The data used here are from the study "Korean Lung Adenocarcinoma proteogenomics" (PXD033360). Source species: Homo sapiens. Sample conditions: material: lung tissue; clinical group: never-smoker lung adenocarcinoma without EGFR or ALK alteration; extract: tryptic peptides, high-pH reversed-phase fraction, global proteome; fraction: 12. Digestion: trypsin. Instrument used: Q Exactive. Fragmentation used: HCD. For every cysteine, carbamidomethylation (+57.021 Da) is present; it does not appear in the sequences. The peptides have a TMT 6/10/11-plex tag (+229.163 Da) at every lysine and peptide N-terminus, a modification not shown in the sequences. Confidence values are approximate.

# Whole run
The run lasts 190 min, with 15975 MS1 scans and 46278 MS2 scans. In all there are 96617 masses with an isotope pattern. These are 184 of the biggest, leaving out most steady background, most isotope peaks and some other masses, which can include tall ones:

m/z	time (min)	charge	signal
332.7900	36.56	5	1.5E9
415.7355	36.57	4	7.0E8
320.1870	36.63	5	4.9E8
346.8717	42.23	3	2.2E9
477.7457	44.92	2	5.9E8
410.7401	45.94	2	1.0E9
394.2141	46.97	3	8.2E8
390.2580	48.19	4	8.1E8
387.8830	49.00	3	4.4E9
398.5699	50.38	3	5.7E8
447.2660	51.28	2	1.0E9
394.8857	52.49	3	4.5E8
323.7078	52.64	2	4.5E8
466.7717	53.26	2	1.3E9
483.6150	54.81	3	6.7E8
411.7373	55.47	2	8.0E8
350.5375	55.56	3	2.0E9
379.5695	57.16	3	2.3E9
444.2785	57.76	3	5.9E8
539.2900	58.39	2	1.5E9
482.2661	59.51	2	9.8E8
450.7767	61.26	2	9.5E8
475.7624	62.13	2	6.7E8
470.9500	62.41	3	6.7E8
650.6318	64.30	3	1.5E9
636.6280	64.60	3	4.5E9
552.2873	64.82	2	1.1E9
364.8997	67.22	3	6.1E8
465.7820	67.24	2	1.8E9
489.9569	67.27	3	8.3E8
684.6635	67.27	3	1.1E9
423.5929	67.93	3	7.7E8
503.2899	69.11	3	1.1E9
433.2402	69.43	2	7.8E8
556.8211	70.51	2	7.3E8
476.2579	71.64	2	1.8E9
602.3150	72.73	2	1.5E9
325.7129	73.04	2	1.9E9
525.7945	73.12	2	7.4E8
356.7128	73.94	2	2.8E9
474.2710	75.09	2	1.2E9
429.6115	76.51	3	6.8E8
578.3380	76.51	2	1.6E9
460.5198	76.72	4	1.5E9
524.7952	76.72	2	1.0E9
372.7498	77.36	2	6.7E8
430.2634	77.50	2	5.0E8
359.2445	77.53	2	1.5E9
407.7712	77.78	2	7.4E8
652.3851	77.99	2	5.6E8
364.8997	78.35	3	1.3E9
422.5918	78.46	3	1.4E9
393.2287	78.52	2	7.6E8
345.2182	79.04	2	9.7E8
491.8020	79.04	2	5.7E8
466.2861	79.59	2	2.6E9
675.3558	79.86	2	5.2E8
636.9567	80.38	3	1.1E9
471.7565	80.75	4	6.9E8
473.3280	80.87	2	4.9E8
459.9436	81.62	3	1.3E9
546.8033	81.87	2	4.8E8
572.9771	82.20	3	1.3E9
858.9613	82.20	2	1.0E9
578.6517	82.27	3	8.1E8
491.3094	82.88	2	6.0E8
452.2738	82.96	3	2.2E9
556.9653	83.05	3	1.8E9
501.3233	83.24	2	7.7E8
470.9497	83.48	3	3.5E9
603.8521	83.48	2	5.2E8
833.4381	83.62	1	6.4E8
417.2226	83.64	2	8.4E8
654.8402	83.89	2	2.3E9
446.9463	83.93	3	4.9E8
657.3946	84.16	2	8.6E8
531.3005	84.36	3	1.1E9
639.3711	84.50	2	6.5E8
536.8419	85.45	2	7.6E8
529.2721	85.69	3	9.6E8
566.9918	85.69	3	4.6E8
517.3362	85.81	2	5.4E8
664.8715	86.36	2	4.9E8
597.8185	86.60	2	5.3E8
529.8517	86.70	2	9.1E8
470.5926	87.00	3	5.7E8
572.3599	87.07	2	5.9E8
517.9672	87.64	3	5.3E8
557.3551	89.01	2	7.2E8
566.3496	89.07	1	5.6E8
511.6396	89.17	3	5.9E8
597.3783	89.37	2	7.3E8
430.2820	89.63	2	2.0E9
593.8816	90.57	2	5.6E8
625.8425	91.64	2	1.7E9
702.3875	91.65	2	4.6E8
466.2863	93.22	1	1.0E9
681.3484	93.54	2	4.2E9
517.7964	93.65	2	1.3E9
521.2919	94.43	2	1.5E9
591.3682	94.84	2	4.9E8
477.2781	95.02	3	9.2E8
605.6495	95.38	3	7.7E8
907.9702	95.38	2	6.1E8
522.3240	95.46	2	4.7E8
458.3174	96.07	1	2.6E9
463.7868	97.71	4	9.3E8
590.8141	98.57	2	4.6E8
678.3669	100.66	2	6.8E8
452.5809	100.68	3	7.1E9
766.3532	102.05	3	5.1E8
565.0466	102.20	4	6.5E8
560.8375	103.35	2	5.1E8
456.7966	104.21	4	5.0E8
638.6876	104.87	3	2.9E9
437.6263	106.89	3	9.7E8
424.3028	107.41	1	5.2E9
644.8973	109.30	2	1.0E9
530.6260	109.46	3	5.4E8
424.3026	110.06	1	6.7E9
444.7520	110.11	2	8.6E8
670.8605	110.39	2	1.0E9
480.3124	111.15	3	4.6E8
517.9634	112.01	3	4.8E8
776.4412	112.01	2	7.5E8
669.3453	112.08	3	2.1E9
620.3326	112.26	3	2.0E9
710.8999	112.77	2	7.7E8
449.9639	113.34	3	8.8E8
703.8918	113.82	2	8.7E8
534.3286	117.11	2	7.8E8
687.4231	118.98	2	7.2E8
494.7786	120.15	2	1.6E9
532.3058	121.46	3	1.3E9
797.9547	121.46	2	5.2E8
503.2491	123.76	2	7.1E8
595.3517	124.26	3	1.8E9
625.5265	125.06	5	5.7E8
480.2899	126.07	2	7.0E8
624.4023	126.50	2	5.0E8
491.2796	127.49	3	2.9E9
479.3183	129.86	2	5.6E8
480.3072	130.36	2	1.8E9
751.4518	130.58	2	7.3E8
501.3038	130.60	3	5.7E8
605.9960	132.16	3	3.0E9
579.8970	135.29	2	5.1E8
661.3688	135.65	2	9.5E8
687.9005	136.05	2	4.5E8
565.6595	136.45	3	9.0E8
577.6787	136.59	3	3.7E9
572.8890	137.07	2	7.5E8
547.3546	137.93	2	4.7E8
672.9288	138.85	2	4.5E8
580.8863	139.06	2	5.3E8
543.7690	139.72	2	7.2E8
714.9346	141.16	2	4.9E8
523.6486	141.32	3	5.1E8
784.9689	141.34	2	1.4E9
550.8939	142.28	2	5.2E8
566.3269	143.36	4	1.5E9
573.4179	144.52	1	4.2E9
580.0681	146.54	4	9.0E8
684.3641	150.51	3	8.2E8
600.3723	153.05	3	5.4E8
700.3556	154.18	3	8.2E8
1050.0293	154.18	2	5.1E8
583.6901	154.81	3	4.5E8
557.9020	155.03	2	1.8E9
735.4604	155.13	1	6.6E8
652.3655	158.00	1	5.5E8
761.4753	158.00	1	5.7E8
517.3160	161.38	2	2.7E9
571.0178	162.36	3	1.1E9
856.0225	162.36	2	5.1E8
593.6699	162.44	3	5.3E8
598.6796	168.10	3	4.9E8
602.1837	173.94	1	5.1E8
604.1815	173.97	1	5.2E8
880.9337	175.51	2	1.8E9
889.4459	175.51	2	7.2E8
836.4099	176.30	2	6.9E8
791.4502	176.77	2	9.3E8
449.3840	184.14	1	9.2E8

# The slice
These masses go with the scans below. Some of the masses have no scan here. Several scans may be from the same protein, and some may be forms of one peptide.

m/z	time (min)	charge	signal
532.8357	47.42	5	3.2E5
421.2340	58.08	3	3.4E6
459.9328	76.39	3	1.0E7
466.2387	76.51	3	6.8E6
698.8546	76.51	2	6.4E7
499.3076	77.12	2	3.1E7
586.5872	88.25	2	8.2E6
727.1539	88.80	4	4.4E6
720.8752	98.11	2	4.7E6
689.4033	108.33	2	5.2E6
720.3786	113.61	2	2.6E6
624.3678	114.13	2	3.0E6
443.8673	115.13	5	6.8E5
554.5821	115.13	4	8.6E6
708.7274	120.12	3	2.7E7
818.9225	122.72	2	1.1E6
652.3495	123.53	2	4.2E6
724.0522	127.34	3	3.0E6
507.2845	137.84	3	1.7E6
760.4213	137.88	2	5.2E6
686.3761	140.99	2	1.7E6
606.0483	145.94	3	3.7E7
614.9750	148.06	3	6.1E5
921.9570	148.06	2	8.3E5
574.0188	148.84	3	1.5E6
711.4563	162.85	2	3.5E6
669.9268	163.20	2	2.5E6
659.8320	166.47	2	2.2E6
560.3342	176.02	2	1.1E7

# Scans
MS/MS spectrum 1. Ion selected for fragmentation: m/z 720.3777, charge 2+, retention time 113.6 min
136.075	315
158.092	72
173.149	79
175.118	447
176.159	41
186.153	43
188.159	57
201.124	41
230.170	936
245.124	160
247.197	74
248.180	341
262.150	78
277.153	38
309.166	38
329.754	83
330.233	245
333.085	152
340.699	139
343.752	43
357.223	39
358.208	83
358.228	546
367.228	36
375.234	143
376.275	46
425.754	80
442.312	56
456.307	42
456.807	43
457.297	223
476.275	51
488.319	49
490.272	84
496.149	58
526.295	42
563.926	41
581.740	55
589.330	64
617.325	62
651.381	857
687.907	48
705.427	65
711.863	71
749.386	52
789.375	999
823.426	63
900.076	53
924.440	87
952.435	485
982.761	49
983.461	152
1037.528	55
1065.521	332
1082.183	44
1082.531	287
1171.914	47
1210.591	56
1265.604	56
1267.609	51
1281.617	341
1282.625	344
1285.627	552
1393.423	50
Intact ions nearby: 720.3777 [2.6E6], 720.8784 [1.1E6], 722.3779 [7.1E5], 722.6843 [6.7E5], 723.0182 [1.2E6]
Best candidate: QVCGDYLLSR
Match probability: 99%
From: Influenza virus NS1A-binding protein (IVNS1ABP, Q9Y6Y0)
Ions assigned: 136.075 is imm Y, 158.092 is y1-NH3, 175.118 is y1, 201.124 is LS internal, 230.170 is tag ion, 245.124 is y2-NH3, 262.150 is y2, 277.153 is YL internal, 330.233 is a1, 333.085 is CGD internal, 357.223 is y3-H2O, 358.208 is y3-NH3, 358.228 is b1, 375.234 is y3, 457.297 is b2, 488.319 is y4, 496.149 is CGDY internal, 589.330 is a3, 617.325 is b3, 651.381 is y5, 711.863 is precursor-NH3^2+, 749.386 is y6-NH3, 789.375 is b5, 823.426 is y7, 924.440 is a6, 952.435 is b6, 983.461 is y8, 1037.528 is a7, 1065.521 is b7, 1082.531 is y9

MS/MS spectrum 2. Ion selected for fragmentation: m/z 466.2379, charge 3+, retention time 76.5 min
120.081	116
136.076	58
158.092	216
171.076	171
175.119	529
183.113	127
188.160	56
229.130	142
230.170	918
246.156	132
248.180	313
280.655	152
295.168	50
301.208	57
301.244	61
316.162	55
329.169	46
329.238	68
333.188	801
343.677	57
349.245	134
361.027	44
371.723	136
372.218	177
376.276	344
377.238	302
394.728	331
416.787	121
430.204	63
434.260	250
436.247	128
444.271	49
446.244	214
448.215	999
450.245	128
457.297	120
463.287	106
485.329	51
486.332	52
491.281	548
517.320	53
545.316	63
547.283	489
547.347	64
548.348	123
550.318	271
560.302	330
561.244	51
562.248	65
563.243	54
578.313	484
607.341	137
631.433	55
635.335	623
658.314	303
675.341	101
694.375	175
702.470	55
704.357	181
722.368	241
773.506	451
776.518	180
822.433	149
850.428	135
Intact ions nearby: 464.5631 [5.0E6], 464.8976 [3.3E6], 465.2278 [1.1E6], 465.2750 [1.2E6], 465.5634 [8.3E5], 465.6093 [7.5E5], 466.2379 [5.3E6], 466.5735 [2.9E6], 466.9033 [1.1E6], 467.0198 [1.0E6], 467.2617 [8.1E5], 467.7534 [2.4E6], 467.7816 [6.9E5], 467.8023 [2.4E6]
Best candidate: FGGSGSQVDSAR
Match probability: 99%
From: 26S proteasome non-ATPase regulatory subunit 2 (PSMD2, Q13200)
Ions assigned: 120.081 is imm F, 158.092 is y1-NH3, 175.119 is y1, 229.130 is y2-NH3, 230.170 is tag ion, 246.156 is y2, 316.162 is y3-NH3, 329.169 is y6-H2O^2+, 333.188 is y3, 349.245 is a1, 377.238 is b1, 430.204 is y4-H2O, 434.260 is b2, 448.215 is y4, 463.287 is a3, 491.281 is b3, 547.283 is y5, 550.318 is a4, 560.302 is b4-H2O, 578.313 is b4, 607.341 is a5, 635.335 is b5, 658.314 is y6-NH3, 675.341 is y6, 694.375 is a6, 704.357 is b6-H2O, 722.368 is b6, 822.433 is a7, 850.428 is b7

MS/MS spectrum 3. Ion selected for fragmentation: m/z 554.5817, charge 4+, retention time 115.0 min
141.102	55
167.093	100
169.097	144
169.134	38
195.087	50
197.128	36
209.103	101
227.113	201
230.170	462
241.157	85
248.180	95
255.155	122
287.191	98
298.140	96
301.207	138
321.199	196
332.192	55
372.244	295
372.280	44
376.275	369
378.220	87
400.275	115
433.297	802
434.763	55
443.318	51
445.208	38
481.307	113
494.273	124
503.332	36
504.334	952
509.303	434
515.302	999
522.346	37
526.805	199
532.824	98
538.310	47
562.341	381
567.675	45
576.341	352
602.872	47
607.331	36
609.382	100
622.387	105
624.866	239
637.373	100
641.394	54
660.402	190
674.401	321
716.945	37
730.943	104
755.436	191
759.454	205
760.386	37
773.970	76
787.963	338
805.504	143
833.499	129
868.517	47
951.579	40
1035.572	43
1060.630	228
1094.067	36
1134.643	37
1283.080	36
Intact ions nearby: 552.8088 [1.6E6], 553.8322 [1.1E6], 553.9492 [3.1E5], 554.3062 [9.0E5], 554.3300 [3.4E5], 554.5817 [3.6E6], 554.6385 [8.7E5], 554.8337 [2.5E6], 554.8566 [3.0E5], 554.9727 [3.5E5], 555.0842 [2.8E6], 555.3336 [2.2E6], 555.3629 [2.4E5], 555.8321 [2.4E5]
Best candidate: GLDPARVNVPVIGGHAGK
Match probability: 99%
From: Malate dehydrogenase, mitochondrial (MDH2, P40926)
Ions assigned: 141.102 is PA-CO internal, 167.093 is GH-CO internal, 169.097 is PA internal, 169.134 is VP-CO internal, 195.087 is GH internal, 197.128 is VP internal, 209.103 is HA internal, 230.170 is tag ion, 287.191 is b1, 321.199 is y4^2+, 372.280 is a2, 376.275 is y1, 378.220 is y6^2+, 400.275 is b2, 433.297 is y2, 434.763 is y7^2+, 504.334 is y3, 515.302 is b3, 526.805 is b8^2+, 532.824 is y9^2+, 538.310 is PARVN internal, 567.675 is y15^3+, 576.341 is b9^2+, 624.866 is b10^2+, 637.373 is PARVNV internal, 641.394 is y4, 674.401 is b11^2+, 730.943 is b12^2+, 755.436 is y6, 759.454 is b13^2+, 787.963 is b14^2+, 868.517 is y7, 1035.572 is b8-NH3, 1134.643 is b9-NH3

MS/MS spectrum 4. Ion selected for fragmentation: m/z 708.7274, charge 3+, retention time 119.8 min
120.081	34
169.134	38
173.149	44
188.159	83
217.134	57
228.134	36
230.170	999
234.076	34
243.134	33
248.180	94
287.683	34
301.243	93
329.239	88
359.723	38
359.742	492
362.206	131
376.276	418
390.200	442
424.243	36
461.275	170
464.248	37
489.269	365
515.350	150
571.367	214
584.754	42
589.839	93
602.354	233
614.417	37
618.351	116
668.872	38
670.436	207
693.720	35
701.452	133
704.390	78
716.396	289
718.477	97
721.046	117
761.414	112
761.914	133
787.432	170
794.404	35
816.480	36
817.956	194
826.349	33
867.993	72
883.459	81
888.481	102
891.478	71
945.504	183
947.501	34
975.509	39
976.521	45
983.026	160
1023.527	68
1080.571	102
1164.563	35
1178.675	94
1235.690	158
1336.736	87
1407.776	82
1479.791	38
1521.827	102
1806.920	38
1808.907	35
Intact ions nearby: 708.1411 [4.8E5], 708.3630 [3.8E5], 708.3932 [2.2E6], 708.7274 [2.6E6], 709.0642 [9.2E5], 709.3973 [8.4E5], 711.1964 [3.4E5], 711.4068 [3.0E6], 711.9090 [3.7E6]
Best candidate: CVINATGPFTDSVRK at M+1
Match probability: 99%
From: Glycerol-3-phosphate dehydrogenase, mitochondrial (GPD2, P43304)
Ions assigned: 120.081 is imm F, 228.134 is IN internal, 230.170 is tag ion, 359.742 is y4^2+, 362.206 is a1, 376.276 is y1, 390.200 is b1, 461.275 is a2, 489.269 is b2, 515.350 is y2-NH3, 589.839 is y8^2+, 602.354 is b3, 614.417 is y3-NH3, 618.351 is y9^2+, 668.872 is y10^2+, 701.452 is y4-NH3, 704.390 is y11^2+, 716.396 is b4, 718.477 is y4, 761.414 is y12^2+, 761.914 is y12^2+ M+1, 787.432 is b5, 816.480 is y5-NH3, 817.956 is y13^2+, 888.481 is b6, 945.504 is b7, 1178.675 is y8, 1235.690 is y9, 1336.736 is y10, 1407.776 is y11, 1521.827 is y12

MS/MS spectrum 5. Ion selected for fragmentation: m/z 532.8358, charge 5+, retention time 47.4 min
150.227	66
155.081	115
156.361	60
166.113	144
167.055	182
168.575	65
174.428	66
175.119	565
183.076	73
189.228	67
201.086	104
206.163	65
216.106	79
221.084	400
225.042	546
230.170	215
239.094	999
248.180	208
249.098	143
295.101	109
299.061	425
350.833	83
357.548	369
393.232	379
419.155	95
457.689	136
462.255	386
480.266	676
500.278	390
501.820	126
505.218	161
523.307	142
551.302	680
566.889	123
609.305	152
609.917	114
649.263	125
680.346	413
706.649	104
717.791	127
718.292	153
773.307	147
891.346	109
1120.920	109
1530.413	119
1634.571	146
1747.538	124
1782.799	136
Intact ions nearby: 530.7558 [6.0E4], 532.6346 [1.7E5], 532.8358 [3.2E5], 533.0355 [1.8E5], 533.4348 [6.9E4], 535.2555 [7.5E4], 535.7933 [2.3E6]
Best candidate: unassigned

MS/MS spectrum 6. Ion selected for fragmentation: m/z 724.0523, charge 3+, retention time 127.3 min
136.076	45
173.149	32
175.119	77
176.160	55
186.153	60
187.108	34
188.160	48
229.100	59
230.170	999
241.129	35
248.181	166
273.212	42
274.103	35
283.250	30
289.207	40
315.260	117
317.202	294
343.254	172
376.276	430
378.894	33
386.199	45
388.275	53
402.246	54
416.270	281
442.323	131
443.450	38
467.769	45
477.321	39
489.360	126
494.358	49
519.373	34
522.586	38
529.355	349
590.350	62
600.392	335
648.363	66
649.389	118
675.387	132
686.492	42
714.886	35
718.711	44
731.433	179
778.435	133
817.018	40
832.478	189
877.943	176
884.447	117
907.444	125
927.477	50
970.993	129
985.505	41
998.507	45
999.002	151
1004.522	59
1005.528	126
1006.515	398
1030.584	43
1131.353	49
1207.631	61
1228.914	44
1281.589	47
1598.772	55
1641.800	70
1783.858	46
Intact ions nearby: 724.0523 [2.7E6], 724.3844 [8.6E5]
Best candidate: SVLAMTMSGERECLK
Match probability: 99%
From: 26S proteasome non-ATPase regulatory subunit 2 (PSMD2, Q13200)
Ions assigned: 230.170 is tag ion, 274.103 is SGE internal, 289.207 is a1, 317.202 is b1, 376.276 is y1, 388.275 is a2, 416.270 is b2, 467.769 is y5^2+, 489.360 is y2, 529.355 is b3, 600.392 is b4, 649.389 is y3, 731.433 is b5, 778.435 is y4, 832.478 is b6, 877.943 is y13^2+, 927.477 is y14^2+, 1207.631 is y8, 1641.800 is y12

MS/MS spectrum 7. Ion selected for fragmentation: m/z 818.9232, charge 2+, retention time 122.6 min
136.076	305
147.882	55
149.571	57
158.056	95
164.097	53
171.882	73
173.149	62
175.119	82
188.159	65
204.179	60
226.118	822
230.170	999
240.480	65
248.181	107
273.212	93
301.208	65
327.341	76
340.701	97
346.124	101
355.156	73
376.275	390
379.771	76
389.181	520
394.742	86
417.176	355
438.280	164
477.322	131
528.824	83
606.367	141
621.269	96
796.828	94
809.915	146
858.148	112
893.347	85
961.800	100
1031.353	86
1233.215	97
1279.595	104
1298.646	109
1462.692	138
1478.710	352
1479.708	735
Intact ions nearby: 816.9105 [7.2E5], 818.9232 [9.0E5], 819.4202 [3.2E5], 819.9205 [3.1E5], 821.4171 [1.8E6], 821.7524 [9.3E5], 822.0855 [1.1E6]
Best candidate: unknown

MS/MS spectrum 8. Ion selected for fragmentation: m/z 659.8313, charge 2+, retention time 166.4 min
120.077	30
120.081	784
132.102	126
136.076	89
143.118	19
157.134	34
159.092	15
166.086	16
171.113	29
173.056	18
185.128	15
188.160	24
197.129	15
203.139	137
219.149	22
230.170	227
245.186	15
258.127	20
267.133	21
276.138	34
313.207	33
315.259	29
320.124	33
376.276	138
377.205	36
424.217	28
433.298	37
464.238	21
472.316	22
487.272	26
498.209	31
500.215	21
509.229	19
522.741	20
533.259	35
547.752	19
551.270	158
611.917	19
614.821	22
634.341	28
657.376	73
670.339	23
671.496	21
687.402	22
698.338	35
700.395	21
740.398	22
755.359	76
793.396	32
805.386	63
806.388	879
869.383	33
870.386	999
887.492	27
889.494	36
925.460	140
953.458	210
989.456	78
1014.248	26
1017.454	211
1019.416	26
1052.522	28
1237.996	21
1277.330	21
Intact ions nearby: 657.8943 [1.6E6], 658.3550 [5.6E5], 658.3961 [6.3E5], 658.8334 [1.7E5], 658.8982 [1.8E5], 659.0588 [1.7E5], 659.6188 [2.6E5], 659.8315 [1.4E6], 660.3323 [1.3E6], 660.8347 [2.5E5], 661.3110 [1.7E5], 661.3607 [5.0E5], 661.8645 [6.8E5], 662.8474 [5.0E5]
Best candidate: M[Oxidation]SSFGDFVAL
Match probability: 99%
From: Bifunctional purine biosynthesis protein ATIC (ATIC, P31939)
Ions assigned: 120.081 is imm F, 132.102 is y1, 143.118 is VA-CO internal, 171.113 is VA internal, 173.056 is GD internal, 185.128 is y2-H2O, 203.139 is y2, 230.170 is tag ion, 320.124 is FGD internal, 377.205 is b1, 464.238 is b2, 487.272 is b3-CH4SO, 533.259 is b3-H2O, 551.270 is b3, 634.341 is b4-CH4SO, 670.339 is a4, 698.338 is b4, 755.359 is b5, 806.388 is b6-CH4SO, 870.386 is b6, 953.458 is b7-CH4SO, 989.456 is a7, 1017.454 is b7, 1052.522 is b8-CH4SO

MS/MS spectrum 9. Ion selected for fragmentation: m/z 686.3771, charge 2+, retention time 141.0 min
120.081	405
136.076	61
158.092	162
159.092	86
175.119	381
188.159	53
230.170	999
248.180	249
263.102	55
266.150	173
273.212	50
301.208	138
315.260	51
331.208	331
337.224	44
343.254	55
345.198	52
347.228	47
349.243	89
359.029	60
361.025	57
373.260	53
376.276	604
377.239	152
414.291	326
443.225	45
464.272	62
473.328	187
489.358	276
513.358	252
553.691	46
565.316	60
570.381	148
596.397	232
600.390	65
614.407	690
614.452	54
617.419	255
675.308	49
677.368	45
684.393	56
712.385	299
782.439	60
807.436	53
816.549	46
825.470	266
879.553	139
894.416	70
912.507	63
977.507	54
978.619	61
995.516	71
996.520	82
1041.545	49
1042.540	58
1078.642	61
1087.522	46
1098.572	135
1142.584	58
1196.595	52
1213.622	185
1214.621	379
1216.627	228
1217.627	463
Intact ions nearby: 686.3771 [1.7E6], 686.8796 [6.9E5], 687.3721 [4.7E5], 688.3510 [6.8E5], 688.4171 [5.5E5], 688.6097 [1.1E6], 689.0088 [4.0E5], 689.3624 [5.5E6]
Best candidate: FSTFISEGVR
Match probability: 99%
From: Transcription initiation factor TFIID subunit 6 (TAF6, P49848)
Ions assigned: 120.081 is imm F, 158.092 is y1-NH3, 175.119 is y1, 230.170 is tag ion, 331.208 is y3, 349.243 is a1, 377.239 is b1, 443.225 is y4-NH3, 464.272 is b2, 565.316 is b3, 677.368 is precursor-H2O^2+, 684.393 is a4, 712.385 is b4, 807.436 is y7, 825.470 is b5, 912.507 is b6, 977.507 is y9-H2O, 995.516 is y9, 996.520 is y9 M+1, 1041.545 is b7, 1042.540 is b7 M+1, 1098.572 is b8

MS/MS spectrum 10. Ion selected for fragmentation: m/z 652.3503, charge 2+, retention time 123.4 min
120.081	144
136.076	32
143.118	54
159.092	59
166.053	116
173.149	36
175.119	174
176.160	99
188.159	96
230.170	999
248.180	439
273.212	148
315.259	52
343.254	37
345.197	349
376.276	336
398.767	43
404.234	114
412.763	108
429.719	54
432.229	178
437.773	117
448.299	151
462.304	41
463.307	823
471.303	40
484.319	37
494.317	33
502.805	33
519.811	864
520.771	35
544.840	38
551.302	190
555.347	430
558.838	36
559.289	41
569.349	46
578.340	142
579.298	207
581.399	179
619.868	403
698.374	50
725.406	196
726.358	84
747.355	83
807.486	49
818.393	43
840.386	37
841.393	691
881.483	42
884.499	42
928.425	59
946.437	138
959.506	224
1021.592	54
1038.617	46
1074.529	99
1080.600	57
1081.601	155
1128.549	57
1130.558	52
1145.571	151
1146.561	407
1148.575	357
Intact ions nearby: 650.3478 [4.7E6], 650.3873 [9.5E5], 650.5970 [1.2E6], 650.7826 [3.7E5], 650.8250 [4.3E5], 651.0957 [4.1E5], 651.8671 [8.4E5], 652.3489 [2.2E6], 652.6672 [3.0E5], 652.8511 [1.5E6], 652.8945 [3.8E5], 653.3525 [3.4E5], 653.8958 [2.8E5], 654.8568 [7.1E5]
Best candidate: DSFFDSK
Match probability: 99%
From: Anoctamin-1 (ANO1, Q5XXA6)
Ions assigned: 120.081 is imm F, 230.170 is tag ion, 345.197 is b1, 376.276 is y1, 404.234 is a2, 432.229 is b2, 463.307 is y2, 551.302 is a3, 578.340 is y3, 579.298 is b3, 725.406 is y4, 841.393 is b5, 928.425 is b6, 959.506 is y6

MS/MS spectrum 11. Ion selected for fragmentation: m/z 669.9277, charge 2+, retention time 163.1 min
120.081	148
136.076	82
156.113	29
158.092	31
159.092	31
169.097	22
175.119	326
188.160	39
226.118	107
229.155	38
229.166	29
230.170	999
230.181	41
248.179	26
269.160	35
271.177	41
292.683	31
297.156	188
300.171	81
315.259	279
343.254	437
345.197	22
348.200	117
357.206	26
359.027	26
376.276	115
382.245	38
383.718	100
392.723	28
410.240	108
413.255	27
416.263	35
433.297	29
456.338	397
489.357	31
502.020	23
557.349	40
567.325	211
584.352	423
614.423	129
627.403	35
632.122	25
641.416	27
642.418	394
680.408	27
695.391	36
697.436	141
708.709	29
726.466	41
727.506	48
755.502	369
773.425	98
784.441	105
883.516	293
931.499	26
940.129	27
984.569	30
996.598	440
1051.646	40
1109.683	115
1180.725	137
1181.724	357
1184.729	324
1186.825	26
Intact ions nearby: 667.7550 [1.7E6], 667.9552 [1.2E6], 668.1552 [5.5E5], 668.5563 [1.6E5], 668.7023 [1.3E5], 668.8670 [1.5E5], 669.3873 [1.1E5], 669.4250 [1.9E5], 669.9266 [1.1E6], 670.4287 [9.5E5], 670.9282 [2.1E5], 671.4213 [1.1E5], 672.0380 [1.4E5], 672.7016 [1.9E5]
Best candidate: ILWIPAGALR
Match probability: 99%
From: ADAMTS-like protein 4 (ADAMTSL4, Q6UY14)
Ions assigned: 158.092 is y1-NH3, 159.092 is imm W, 169.097 is PA internal, 175.119 is y1, 226.118 is PAG internal, 230.170 is tag ion, 271.177 is y2-NH3, 292.683 is y6^2+, 297.156 is PAGA internal, 300.171 is LW internal, 315.259 is a1, 343.254 is b1, 410.240 is PAGAL internal, 413.255 is LWI internal, 416.263 is y4, 456.338 is b2, 567.325 is y6-NH3, 584.352 is y6, 614.423 is a3, 642.418 is b3, 680.408 is y7-NH3, 697.436 is y7, 727.506 is a4, 755.502 is b4, 883.516 is y8, 996.598 is y9, 1051.646 is b8

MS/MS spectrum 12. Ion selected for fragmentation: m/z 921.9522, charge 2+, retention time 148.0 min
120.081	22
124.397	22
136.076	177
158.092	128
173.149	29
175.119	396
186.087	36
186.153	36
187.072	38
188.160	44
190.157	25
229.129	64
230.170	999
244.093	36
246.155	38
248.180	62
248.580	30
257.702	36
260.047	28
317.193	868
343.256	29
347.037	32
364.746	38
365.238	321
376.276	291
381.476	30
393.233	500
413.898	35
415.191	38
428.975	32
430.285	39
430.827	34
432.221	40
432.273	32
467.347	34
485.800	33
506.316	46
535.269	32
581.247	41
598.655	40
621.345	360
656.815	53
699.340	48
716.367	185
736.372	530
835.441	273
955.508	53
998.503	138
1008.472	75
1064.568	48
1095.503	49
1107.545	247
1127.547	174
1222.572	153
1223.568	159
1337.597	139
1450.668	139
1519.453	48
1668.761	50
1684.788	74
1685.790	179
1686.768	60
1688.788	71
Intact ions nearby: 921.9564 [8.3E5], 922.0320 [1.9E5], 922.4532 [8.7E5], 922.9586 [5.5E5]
Best candidate: YLDDVYENAVDAAR
Match probability: 90%
From: WASH complex subunit 4 (WASHC4, Q2M389)
Ions assigned: 136.076 is imm Y, 158.092 is y1-NH3, 175.119 is y1, 186.087 is NA internal, 187.072 is DA internal, 229.129 is y2-NH3, 230.170 is tag ion, 244.093 is EN internal, 246.155 is y2, 317.193 is y3, 365.238 is a1, 393.233 is b1, 415.191 is y4-NH3, 432.221 is y4, 506.316 is b2, 621.345 is b3, 699.340 is y7-NH3, 716.367 is y7, 736.372 is b4, 835.441 is b5, 998.503 is b6, 1008.472 is y9, 1107.545 is y10, 1127.547 is b7, 1222.572 is y11, 1223.568 is b8-H2O, 1337.597 is y12, 1450.668 is y13

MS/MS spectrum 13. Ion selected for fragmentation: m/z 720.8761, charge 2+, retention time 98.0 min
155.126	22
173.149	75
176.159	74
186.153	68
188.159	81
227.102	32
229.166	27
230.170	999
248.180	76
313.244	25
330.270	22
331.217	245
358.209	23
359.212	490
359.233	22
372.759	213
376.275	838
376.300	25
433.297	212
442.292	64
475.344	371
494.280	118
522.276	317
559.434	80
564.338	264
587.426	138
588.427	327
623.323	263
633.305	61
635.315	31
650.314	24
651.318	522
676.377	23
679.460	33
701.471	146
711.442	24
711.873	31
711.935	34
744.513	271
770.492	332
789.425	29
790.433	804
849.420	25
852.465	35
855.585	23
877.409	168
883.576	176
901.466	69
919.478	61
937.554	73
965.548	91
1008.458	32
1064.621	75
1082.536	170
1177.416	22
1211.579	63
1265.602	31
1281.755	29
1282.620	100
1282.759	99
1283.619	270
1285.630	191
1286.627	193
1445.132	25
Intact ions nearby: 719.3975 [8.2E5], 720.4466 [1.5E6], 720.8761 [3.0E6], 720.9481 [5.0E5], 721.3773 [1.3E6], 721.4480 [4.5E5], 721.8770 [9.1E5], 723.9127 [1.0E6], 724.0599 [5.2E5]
Best candidate: EYEPEMGK
Match probability: 99%
From: Sarcoplasmic/endoplasmic reticulum calcium ATPase 2 (ATP2A2, P16615) (or a close relative)
Ions assigned: 227.102 is EP internal, 230.170 is tag ion, 331.217 is a1, 359.212 is b1, 376.275 is y1, 433.297 is y2, 494.280 is a2, 522.276 is b2, 564.338 is y3, 623.323 is a3, 633.305 is b3-H2O, 651.318 is b3, 711.873 is precursor-H2O^2+, 790.433 is y5, 849.420 is a5, 877.409 is b5, 901.466 is y6-H2O, 919.478 is y6, 1008.458 is b6, 1082.536 is y7

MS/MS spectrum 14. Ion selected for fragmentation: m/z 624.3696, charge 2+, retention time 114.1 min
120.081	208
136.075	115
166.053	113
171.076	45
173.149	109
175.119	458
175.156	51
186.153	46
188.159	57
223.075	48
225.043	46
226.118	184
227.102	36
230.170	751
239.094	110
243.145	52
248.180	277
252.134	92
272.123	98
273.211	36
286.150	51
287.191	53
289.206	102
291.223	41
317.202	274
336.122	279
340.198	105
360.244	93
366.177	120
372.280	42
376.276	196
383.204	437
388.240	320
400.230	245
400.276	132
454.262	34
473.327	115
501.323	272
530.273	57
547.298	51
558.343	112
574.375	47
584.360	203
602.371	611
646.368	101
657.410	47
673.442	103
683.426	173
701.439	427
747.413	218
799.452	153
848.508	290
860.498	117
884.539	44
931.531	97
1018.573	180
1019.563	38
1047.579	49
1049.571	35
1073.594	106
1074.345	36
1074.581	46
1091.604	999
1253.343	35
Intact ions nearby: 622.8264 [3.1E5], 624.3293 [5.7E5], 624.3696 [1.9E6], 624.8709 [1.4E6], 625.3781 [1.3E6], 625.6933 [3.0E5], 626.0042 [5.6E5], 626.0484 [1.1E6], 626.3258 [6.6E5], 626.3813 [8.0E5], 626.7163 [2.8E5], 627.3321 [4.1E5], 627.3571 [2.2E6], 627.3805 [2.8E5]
Best candidate: SAITVFPQR
Match probability: 99%
From: Nitric oxide synthase 3 (NOS3, P29474) (or a close relative)
Ions assigned: 120.081 is imm F, 175.119 is y1, 226.118 is PQ internal, 230.170 is tag ion, 286.150 is y2-NH3, 289.206 is a1, 317.202 is b1, 360.244 is a2, 383.204 is y3-NH3, 388.240 is b2, 400.230 is y3, 473.327 is a3, 501.323 is b3, 530.273 is y4-NH3, 547.298 is y4, 574.375 is a4, 584.360 is b4-H2O, 602.371 is b4, 646.368 is y5, 673.442 is a5, 683.426 is b5-H2O, 701.439 is b5, 747.413 is y6, 848.508 is b6, 860.498 is y7, 931.531 is y8

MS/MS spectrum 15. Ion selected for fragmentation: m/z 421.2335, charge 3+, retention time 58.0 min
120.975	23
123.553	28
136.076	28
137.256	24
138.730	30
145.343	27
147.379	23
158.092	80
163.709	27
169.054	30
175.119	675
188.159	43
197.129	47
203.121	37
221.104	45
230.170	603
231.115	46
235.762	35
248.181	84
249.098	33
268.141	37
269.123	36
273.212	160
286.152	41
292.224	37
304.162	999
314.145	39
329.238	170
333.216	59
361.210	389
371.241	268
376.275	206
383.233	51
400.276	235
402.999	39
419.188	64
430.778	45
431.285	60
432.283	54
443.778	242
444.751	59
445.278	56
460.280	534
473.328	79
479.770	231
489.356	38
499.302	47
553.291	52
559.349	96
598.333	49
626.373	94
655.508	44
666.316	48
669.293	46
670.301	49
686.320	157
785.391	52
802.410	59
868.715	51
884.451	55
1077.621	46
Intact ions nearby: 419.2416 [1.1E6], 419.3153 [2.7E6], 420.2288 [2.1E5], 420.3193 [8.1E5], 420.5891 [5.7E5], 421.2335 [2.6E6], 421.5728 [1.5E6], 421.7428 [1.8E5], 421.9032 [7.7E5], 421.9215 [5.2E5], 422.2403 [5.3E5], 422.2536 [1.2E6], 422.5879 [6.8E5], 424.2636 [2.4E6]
Best candidate: MVVQRDER
Match probability: 99%
From: Tight junction protein 1 (TJP1, Q07157)
Ions assigned: 158.092 is y1-NH3, 175.119 is y1, 230.170 is tag ion, 268.141 is y6^3+, 286.152 is y2-H2O, 304.162 is y2, 333.216 is a1, 361.210 is b1, 419.188 is y3, 432.283 is a2, 460.280 is b2, 479.770 is b6^2+, 559.349 is b3, 686.320 is y5-NH3, 785.391 is y6-NH3, 802.410 is y6, 884.451 is y7-NH3

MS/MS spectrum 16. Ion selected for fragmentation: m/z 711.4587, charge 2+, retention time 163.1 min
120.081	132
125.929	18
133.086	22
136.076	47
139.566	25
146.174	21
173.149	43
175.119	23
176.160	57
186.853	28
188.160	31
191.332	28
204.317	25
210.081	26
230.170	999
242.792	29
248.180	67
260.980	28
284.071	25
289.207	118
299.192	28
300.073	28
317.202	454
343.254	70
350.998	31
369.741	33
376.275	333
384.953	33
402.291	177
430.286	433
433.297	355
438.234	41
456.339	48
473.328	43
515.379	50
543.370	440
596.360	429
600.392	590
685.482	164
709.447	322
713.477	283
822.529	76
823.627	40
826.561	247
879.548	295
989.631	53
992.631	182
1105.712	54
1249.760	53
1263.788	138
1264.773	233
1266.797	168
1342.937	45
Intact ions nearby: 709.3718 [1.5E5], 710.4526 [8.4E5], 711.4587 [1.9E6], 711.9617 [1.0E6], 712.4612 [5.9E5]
Best candidate: SLLGILYGK
Match probability: 99%
From: 1-acyl-sn-glycerol-3-phosphate acyltransferase gamma (AGPAT3, Q9NRZ7)
Ions assigned: 136.076 is imm Y, 230.170 is tag ion, 289.207 is a1, 317.202 is b1, 376.275 is y1, 402.291 is a2, 430.286 is b2, 433.297 is y2, 515.379 is a3, 543.370 is b3, 596.360 is y3, 600.392 is b4, 685.482 is a5, 709.447 is y4, 713.477 is b5, 822.529 is y5, 826.561 is b6, 879.548 is y6, 989.631 is b7, 992.631 is y7, 1105.712 is y8

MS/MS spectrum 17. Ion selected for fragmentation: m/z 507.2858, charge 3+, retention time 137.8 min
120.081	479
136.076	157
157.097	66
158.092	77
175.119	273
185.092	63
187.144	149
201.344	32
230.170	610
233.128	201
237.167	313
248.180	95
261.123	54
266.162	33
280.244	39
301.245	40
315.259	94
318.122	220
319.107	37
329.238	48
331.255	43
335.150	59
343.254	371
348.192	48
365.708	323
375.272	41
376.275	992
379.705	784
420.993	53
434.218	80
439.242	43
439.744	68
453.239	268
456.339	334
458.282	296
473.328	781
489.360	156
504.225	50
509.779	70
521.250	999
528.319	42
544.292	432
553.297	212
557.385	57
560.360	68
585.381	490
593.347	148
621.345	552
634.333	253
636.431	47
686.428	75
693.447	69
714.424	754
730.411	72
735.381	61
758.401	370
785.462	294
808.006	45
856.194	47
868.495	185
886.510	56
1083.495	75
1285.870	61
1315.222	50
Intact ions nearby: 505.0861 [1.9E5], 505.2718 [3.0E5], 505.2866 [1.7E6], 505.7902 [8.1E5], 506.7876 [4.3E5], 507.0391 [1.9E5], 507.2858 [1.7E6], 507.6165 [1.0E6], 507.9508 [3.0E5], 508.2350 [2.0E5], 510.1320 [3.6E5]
Best candidate: LLEEATISVCR
Match probability: 90%
From: Dymeclin (DYM, Q7RTS9)
Ions assigned: 158.092 is y1-NH3, 175.119 is y1, 230.170 is tag ion, 315.259 is a1, 318.122 is y2-NH3, 335.150 is y2, 343.254 is b1, 434.218 is y3, 456.339 is b2, 504.225 is y4-NH3, 521.250 is y4, 557.385 is a3, 585.381 is b3, 634.333 is y5, 686.428 is a4, 714.424 is b4, 735.381 is y6, 785.462 is b5, 868.495 is b6-H2O, 886.510 is b6

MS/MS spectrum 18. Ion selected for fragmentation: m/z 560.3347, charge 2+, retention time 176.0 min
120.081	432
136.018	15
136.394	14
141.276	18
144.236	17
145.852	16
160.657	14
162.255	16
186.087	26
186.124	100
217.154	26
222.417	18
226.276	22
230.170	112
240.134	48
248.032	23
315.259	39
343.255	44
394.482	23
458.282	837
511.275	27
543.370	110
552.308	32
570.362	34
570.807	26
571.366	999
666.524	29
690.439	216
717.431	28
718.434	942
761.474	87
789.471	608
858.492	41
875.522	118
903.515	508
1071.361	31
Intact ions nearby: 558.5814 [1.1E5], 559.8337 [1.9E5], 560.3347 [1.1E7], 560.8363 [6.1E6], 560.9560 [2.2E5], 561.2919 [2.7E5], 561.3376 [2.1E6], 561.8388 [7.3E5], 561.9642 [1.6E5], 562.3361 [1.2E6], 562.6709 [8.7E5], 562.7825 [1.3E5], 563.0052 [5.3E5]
Best candidate: LDLFANVV
Match probability: 99%
From: Isocitrate dehydrogenase [NAD] subunit beta, mitochondrial (IDH3B, O43837)
Ions assigned: 120.081 is imm F, 186.087 is AN internal, 217.154 is y2, 230.170 is tag ion, 315.259 is a1, 343.255 is b1, 458.282 is b2, 543.370 is a3, 571.366 is b3, 690.439 is a4, 718.434 is b4, 761.474 is a5, 789.471 is b5, 875.522 is a6, 903.515 is b6

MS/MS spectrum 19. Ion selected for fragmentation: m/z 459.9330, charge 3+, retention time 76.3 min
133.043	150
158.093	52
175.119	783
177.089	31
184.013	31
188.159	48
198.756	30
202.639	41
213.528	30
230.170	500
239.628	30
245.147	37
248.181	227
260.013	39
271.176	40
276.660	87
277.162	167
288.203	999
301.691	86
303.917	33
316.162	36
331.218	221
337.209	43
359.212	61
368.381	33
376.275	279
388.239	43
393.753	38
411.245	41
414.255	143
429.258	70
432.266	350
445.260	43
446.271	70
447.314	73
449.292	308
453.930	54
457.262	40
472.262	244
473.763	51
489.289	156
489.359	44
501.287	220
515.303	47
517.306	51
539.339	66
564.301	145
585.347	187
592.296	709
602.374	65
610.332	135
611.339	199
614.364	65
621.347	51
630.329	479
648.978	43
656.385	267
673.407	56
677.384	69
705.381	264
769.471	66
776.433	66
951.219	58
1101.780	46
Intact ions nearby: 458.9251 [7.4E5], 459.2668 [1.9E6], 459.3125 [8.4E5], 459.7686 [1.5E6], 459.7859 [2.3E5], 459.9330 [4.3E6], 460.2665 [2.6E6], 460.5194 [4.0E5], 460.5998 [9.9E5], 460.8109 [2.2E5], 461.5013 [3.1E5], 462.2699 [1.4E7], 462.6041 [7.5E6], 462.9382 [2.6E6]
Best candidate: TTCLALGTRR
Match probability: 85%
Not ruled out: TTCLALTGRR (prob. 15%)
The peaks leave doubt about the order of one residue pair.
From: Sarcoplasmic/endoplasmic reticulum calcium ATPase 2 (ATP2A2, P16615) (or a close relative)
Ions assigned for the first candidate: 133.043 is imm C(cam), 158.093 is y1-NH3, 175.119 is y1, 230.170 is tag ion, 245.147 is y4^2+, 301.691 is y5^2+, 331.218 is b1, 337.209 is y6^2+, 393.753 is y7^2+, 414.255 is b2-H2O, 432.266 is b2, 453.930 is precursor-H2O^3+, 472.262 is y4-NH3, 473.763 is y8^2+, 489.289 is y4, 564.301 is a3, 585.347 is y5-NH3, 592.296 is b3, 602.374 is y5, 656.385 is y6-NH3, 673.407 is y6, 677.384 is a4, 705.381 is b4, 769.471 is y7-NH3

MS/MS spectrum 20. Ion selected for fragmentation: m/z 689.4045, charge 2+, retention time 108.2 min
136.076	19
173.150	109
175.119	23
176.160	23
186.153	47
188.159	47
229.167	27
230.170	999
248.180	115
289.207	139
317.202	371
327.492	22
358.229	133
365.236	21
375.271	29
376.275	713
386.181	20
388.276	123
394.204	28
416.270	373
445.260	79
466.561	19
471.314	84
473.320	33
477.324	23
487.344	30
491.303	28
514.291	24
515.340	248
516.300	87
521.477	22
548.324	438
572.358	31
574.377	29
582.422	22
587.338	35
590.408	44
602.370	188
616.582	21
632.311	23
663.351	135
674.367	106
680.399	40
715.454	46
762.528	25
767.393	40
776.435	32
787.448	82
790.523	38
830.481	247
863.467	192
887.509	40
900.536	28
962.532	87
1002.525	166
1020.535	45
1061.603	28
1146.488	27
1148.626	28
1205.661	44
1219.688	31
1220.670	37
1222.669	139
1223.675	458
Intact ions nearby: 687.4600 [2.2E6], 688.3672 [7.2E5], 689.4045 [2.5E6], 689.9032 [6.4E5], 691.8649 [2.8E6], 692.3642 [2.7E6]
Best candidate: SVVSLDGDK
Match probability: 99%
From: Fatty acid-binding protein, brain (FABP7, O15540)
Ions assigned: 230.170 is tag ion, 289.207 is a1, 317.202 is b1, 376.275 is y1, 388.276 is a2, 416.270 is b2, 487.344 is a3, 491.303 is y2, 515.340 is b3, 548.324 is y3, 574.377 is a4, 602.370 is b4, 663.351 is y4, 680.399 is precursor-H2O^2+, 715.454 is b5, 776.435 is y5, 830.481 is b6, 863.467 is y6, 887.509 is b7, 962.532 is y7, 1002.525 is b8, 1061.603 is y8
Probably mixed in: SQAASILTK [z=2] - 445.260 is b2, 477.324 is y2, 516.300 is b3, 587.338 is b4, 590.408 is y3, 674.367 is b5, 787.448 is b6, 790.523 is y5, 900.536 is b7

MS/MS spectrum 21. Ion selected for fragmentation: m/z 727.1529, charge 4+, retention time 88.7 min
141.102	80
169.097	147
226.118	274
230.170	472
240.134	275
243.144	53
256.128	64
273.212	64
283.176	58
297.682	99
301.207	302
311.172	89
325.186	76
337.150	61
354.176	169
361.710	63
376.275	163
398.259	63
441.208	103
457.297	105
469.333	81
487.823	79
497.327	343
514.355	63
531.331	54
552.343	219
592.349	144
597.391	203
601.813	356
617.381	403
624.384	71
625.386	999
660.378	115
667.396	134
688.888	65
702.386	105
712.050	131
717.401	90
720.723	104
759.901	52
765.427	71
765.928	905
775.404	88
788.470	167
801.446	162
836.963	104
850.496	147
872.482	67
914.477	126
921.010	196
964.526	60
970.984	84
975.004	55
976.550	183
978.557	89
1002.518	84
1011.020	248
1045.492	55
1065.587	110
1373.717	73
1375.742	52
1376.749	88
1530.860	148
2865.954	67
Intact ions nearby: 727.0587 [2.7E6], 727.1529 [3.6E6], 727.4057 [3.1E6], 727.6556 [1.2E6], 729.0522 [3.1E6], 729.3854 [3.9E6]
Best candidate: APVQPQQSPAAAPGGTDEKPSGK
Match probability: 99%
From: 26S proteasome non-ATPase regulatory subunit 2 (PSMD2, Q13200)
Ions assigned: 141.102 is PA-CO internal, 169.097 is PA internal, 226.118 is QP internal, 230.170 is tag ion, 240.134 is PAA internal, 256.128 is SPA internal, 273.212 is a1, 301.207 is b1, 311.172 is PAAA internal, 325.186 is PVQ internal, 354.176 is QPQ internal, 376.275 is y1, 398.259 is b2, 441.208 is PQQS internal, 469.333 is a3, 487.823 is y5^2+, 497.327 is b3, 552.343 is y6^2+, 597.391 is a4, 617.381 is y4, 625.386 is b4, 660.378 is y8^2+, 688.888 is y9^2+, 717.401 is y10^2+, 765.928 is y11^2+, 801.446 is y12^2+, 836.963 is y13^2+, 850.496 is b6, 872.482 is y14^2+, 921.010 is y15^2+, 964.526 is y16^2+, 978.557 is b7, 1065.587 is b8, 1375.742 is b12, 1530.860 is y11

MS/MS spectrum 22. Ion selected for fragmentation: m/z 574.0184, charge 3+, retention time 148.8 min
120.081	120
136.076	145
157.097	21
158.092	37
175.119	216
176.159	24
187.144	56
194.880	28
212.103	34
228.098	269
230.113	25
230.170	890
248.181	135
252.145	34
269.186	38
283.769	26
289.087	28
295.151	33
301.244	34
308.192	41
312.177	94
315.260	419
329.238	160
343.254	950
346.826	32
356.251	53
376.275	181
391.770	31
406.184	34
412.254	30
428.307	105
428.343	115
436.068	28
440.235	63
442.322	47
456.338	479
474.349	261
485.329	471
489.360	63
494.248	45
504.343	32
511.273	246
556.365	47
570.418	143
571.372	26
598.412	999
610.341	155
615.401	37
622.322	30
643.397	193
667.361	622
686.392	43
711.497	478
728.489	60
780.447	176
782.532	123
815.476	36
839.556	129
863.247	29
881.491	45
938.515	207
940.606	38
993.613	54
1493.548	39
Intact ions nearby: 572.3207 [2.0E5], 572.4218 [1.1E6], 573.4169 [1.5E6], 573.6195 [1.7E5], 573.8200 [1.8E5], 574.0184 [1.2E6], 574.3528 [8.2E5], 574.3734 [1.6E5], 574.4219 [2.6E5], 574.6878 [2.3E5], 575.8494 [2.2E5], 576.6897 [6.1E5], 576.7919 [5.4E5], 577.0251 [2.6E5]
Best candidate: VVGLLAGTLGVAQHR
Match probability: 99%
From: 2-(3-amino-3-carboxypropyl)histidine synthase subunit 2 (DPH2, Q9BQC3)
Ions assigned: 157.097 is VG internal, 158.092 is y1-NH3, 175.119 is y1, 212.103 is AGT-H2O internal, 230.113 is AGT internal, 230.170 is tag ion, 295.151 is y2-NH3, 301.244 is a1, 312.177 is y2, 329.238 is b1, 428.307 is b2, 440.235 is y3, 485.329 is b3, 494.248 is y4-NH3, 511.273 is y4, 570.418 is a4, 598.412 is b4, 610.341 is y5, 667.361 is y6, 711.497 is b5, 780.447 is y7, 782.532 is b6, 839.556 is b7, 881.491 is y8, 938.515 is y9, 940.606 is b8

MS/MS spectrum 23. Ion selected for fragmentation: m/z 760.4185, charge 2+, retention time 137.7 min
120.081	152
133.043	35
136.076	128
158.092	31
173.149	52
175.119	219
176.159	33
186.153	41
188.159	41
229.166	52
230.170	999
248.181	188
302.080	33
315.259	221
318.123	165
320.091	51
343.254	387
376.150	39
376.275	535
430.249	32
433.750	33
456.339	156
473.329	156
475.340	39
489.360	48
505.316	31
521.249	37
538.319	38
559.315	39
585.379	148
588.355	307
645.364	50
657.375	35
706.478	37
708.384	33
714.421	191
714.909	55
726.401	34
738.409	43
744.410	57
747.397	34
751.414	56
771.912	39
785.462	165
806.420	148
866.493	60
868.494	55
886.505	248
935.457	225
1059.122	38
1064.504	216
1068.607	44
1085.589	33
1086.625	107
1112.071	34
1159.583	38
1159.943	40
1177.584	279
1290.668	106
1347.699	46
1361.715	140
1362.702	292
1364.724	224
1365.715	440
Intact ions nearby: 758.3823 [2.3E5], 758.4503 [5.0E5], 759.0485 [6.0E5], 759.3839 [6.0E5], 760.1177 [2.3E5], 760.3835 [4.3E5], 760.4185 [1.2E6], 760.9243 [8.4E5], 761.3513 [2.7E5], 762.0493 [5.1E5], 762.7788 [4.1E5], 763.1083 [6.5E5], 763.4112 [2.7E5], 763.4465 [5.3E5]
Same neutral mass as scan 17, at another charge and at about the same time. Shared peaks include that scan's b1, b2, b3, b4, b5, b6, y1 and y4.
Best candidate: LLEEATISVCR
Match probability: 99%
From: Dymeclin (DYM, Q7RTS9)
Ions assigned: 133.043 is imm C(cam), 158.092 is y1-NH3, 175.119 is y1, 230.170 is tag ion, 315.259 is a1, 318.123 is y2-NH3, 343.254 is b1, 456.339 is b2, 521.249 is y4, 585.379 is b3, 714.421 is b4, 751.414 is precursor-H2O^2+, 785.462 is b5, 806.420 is y7, 868.494 is b6-H2O, 886.505 is b6, 935.457 is y8, 1064.504 is y9, 1068.607 is b8-H2O, 1086.625 is b8, 1159.583 is y10-H2O, 1177.584 is y10

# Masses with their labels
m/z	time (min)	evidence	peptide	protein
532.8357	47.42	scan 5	not assigned	-
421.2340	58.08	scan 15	MVVQRDER	TJP1
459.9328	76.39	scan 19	TTCLALGTRR	ATP2A2 (or a close relative)
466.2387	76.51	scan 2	FGGSGSQVDSAR	PSMD2
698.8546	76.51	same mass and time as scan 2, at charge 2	FGGSGSQVDSAR	PSMD2
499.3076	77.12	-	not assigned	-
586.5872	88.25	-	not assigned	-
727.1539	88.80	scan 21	APVQPQQSPAAAPGGTDEKPSGK	PSMD2
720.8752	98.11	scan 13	EYEPEMGK	ATP2A2 (or a close relative)
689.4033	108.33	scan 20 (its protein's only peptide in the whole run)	SVVSLDGDK	FABP7 (rests on one peptide)
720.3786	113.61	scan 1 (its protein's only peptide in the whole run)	QVCGDYLLSR	IVNS1ABP (rests on one peptide)
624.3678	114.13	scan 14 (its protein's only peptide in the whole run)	SAITVFPQR	NOS3 (or a close relative) (rests on one peptide)
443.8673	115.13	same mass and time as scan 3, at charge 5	GLDPARVNVPVIGGHAGK	MDH2
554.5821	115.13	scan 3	GLDPARVNVPVIGGHAGK	MDH2
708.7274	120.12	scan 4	CVINATGPFTDSVRK at M+1	GPD2
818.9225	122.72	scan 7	not assigned	-
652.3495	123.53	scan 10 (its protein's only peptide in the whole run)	DSFFDSK	ANO1 (rests on one peptide)
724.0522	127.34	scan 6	SVLAMTMSGERECLK	PSMD2
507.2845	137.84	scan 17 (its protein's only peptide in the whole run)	LLEEATISVCR	DYM (rests on one peptide)
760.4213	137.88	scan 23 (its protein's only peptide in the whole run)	LLEEATISVCR	DYM (rests on one peptide)
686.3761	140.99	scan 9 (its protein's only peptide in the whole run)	FSTFISEGVR	TAF6 (rests on one peptide)
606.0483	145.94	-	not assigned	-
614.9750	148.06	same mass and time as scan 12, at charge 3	YLDDVYENAVDAAR	WASHC4
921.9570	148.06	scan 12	YLDDVYENAVDAAR	WASHC4
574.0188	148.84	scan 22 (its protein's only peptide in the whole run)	VVGLLAGTLGVAQHR	DPH2 (rests on one peptide)
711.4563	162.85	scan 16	SLLGILYGK	AGPAT3
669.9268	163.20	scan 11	ILWIPAGALR	ADAMTSL4
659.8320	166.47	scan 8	M[Oxidation]SSFGDFVAL	ATIC
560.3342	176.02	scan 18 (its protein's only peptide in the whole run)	LDLFANVV	IDH3B (rests on one peptide)

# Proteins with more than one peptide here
- Scans 2, 6 and 21: 3 peptides of 26S proteasome non-ATPase regulatory subunit 2 (PSMD2, Q13200). These scans cover residues 9-31, 127-141 and 358-369 of its 908 residues.
- Scans 13 and 19: 2 peptides of Sarcoplasmic/endoplasmic reticulum calcium ATPase 2 (ATP2A2, P16615). These scans cover residues 121-128 and 316-325 of its 1042 residues. Each could also come from a close relative.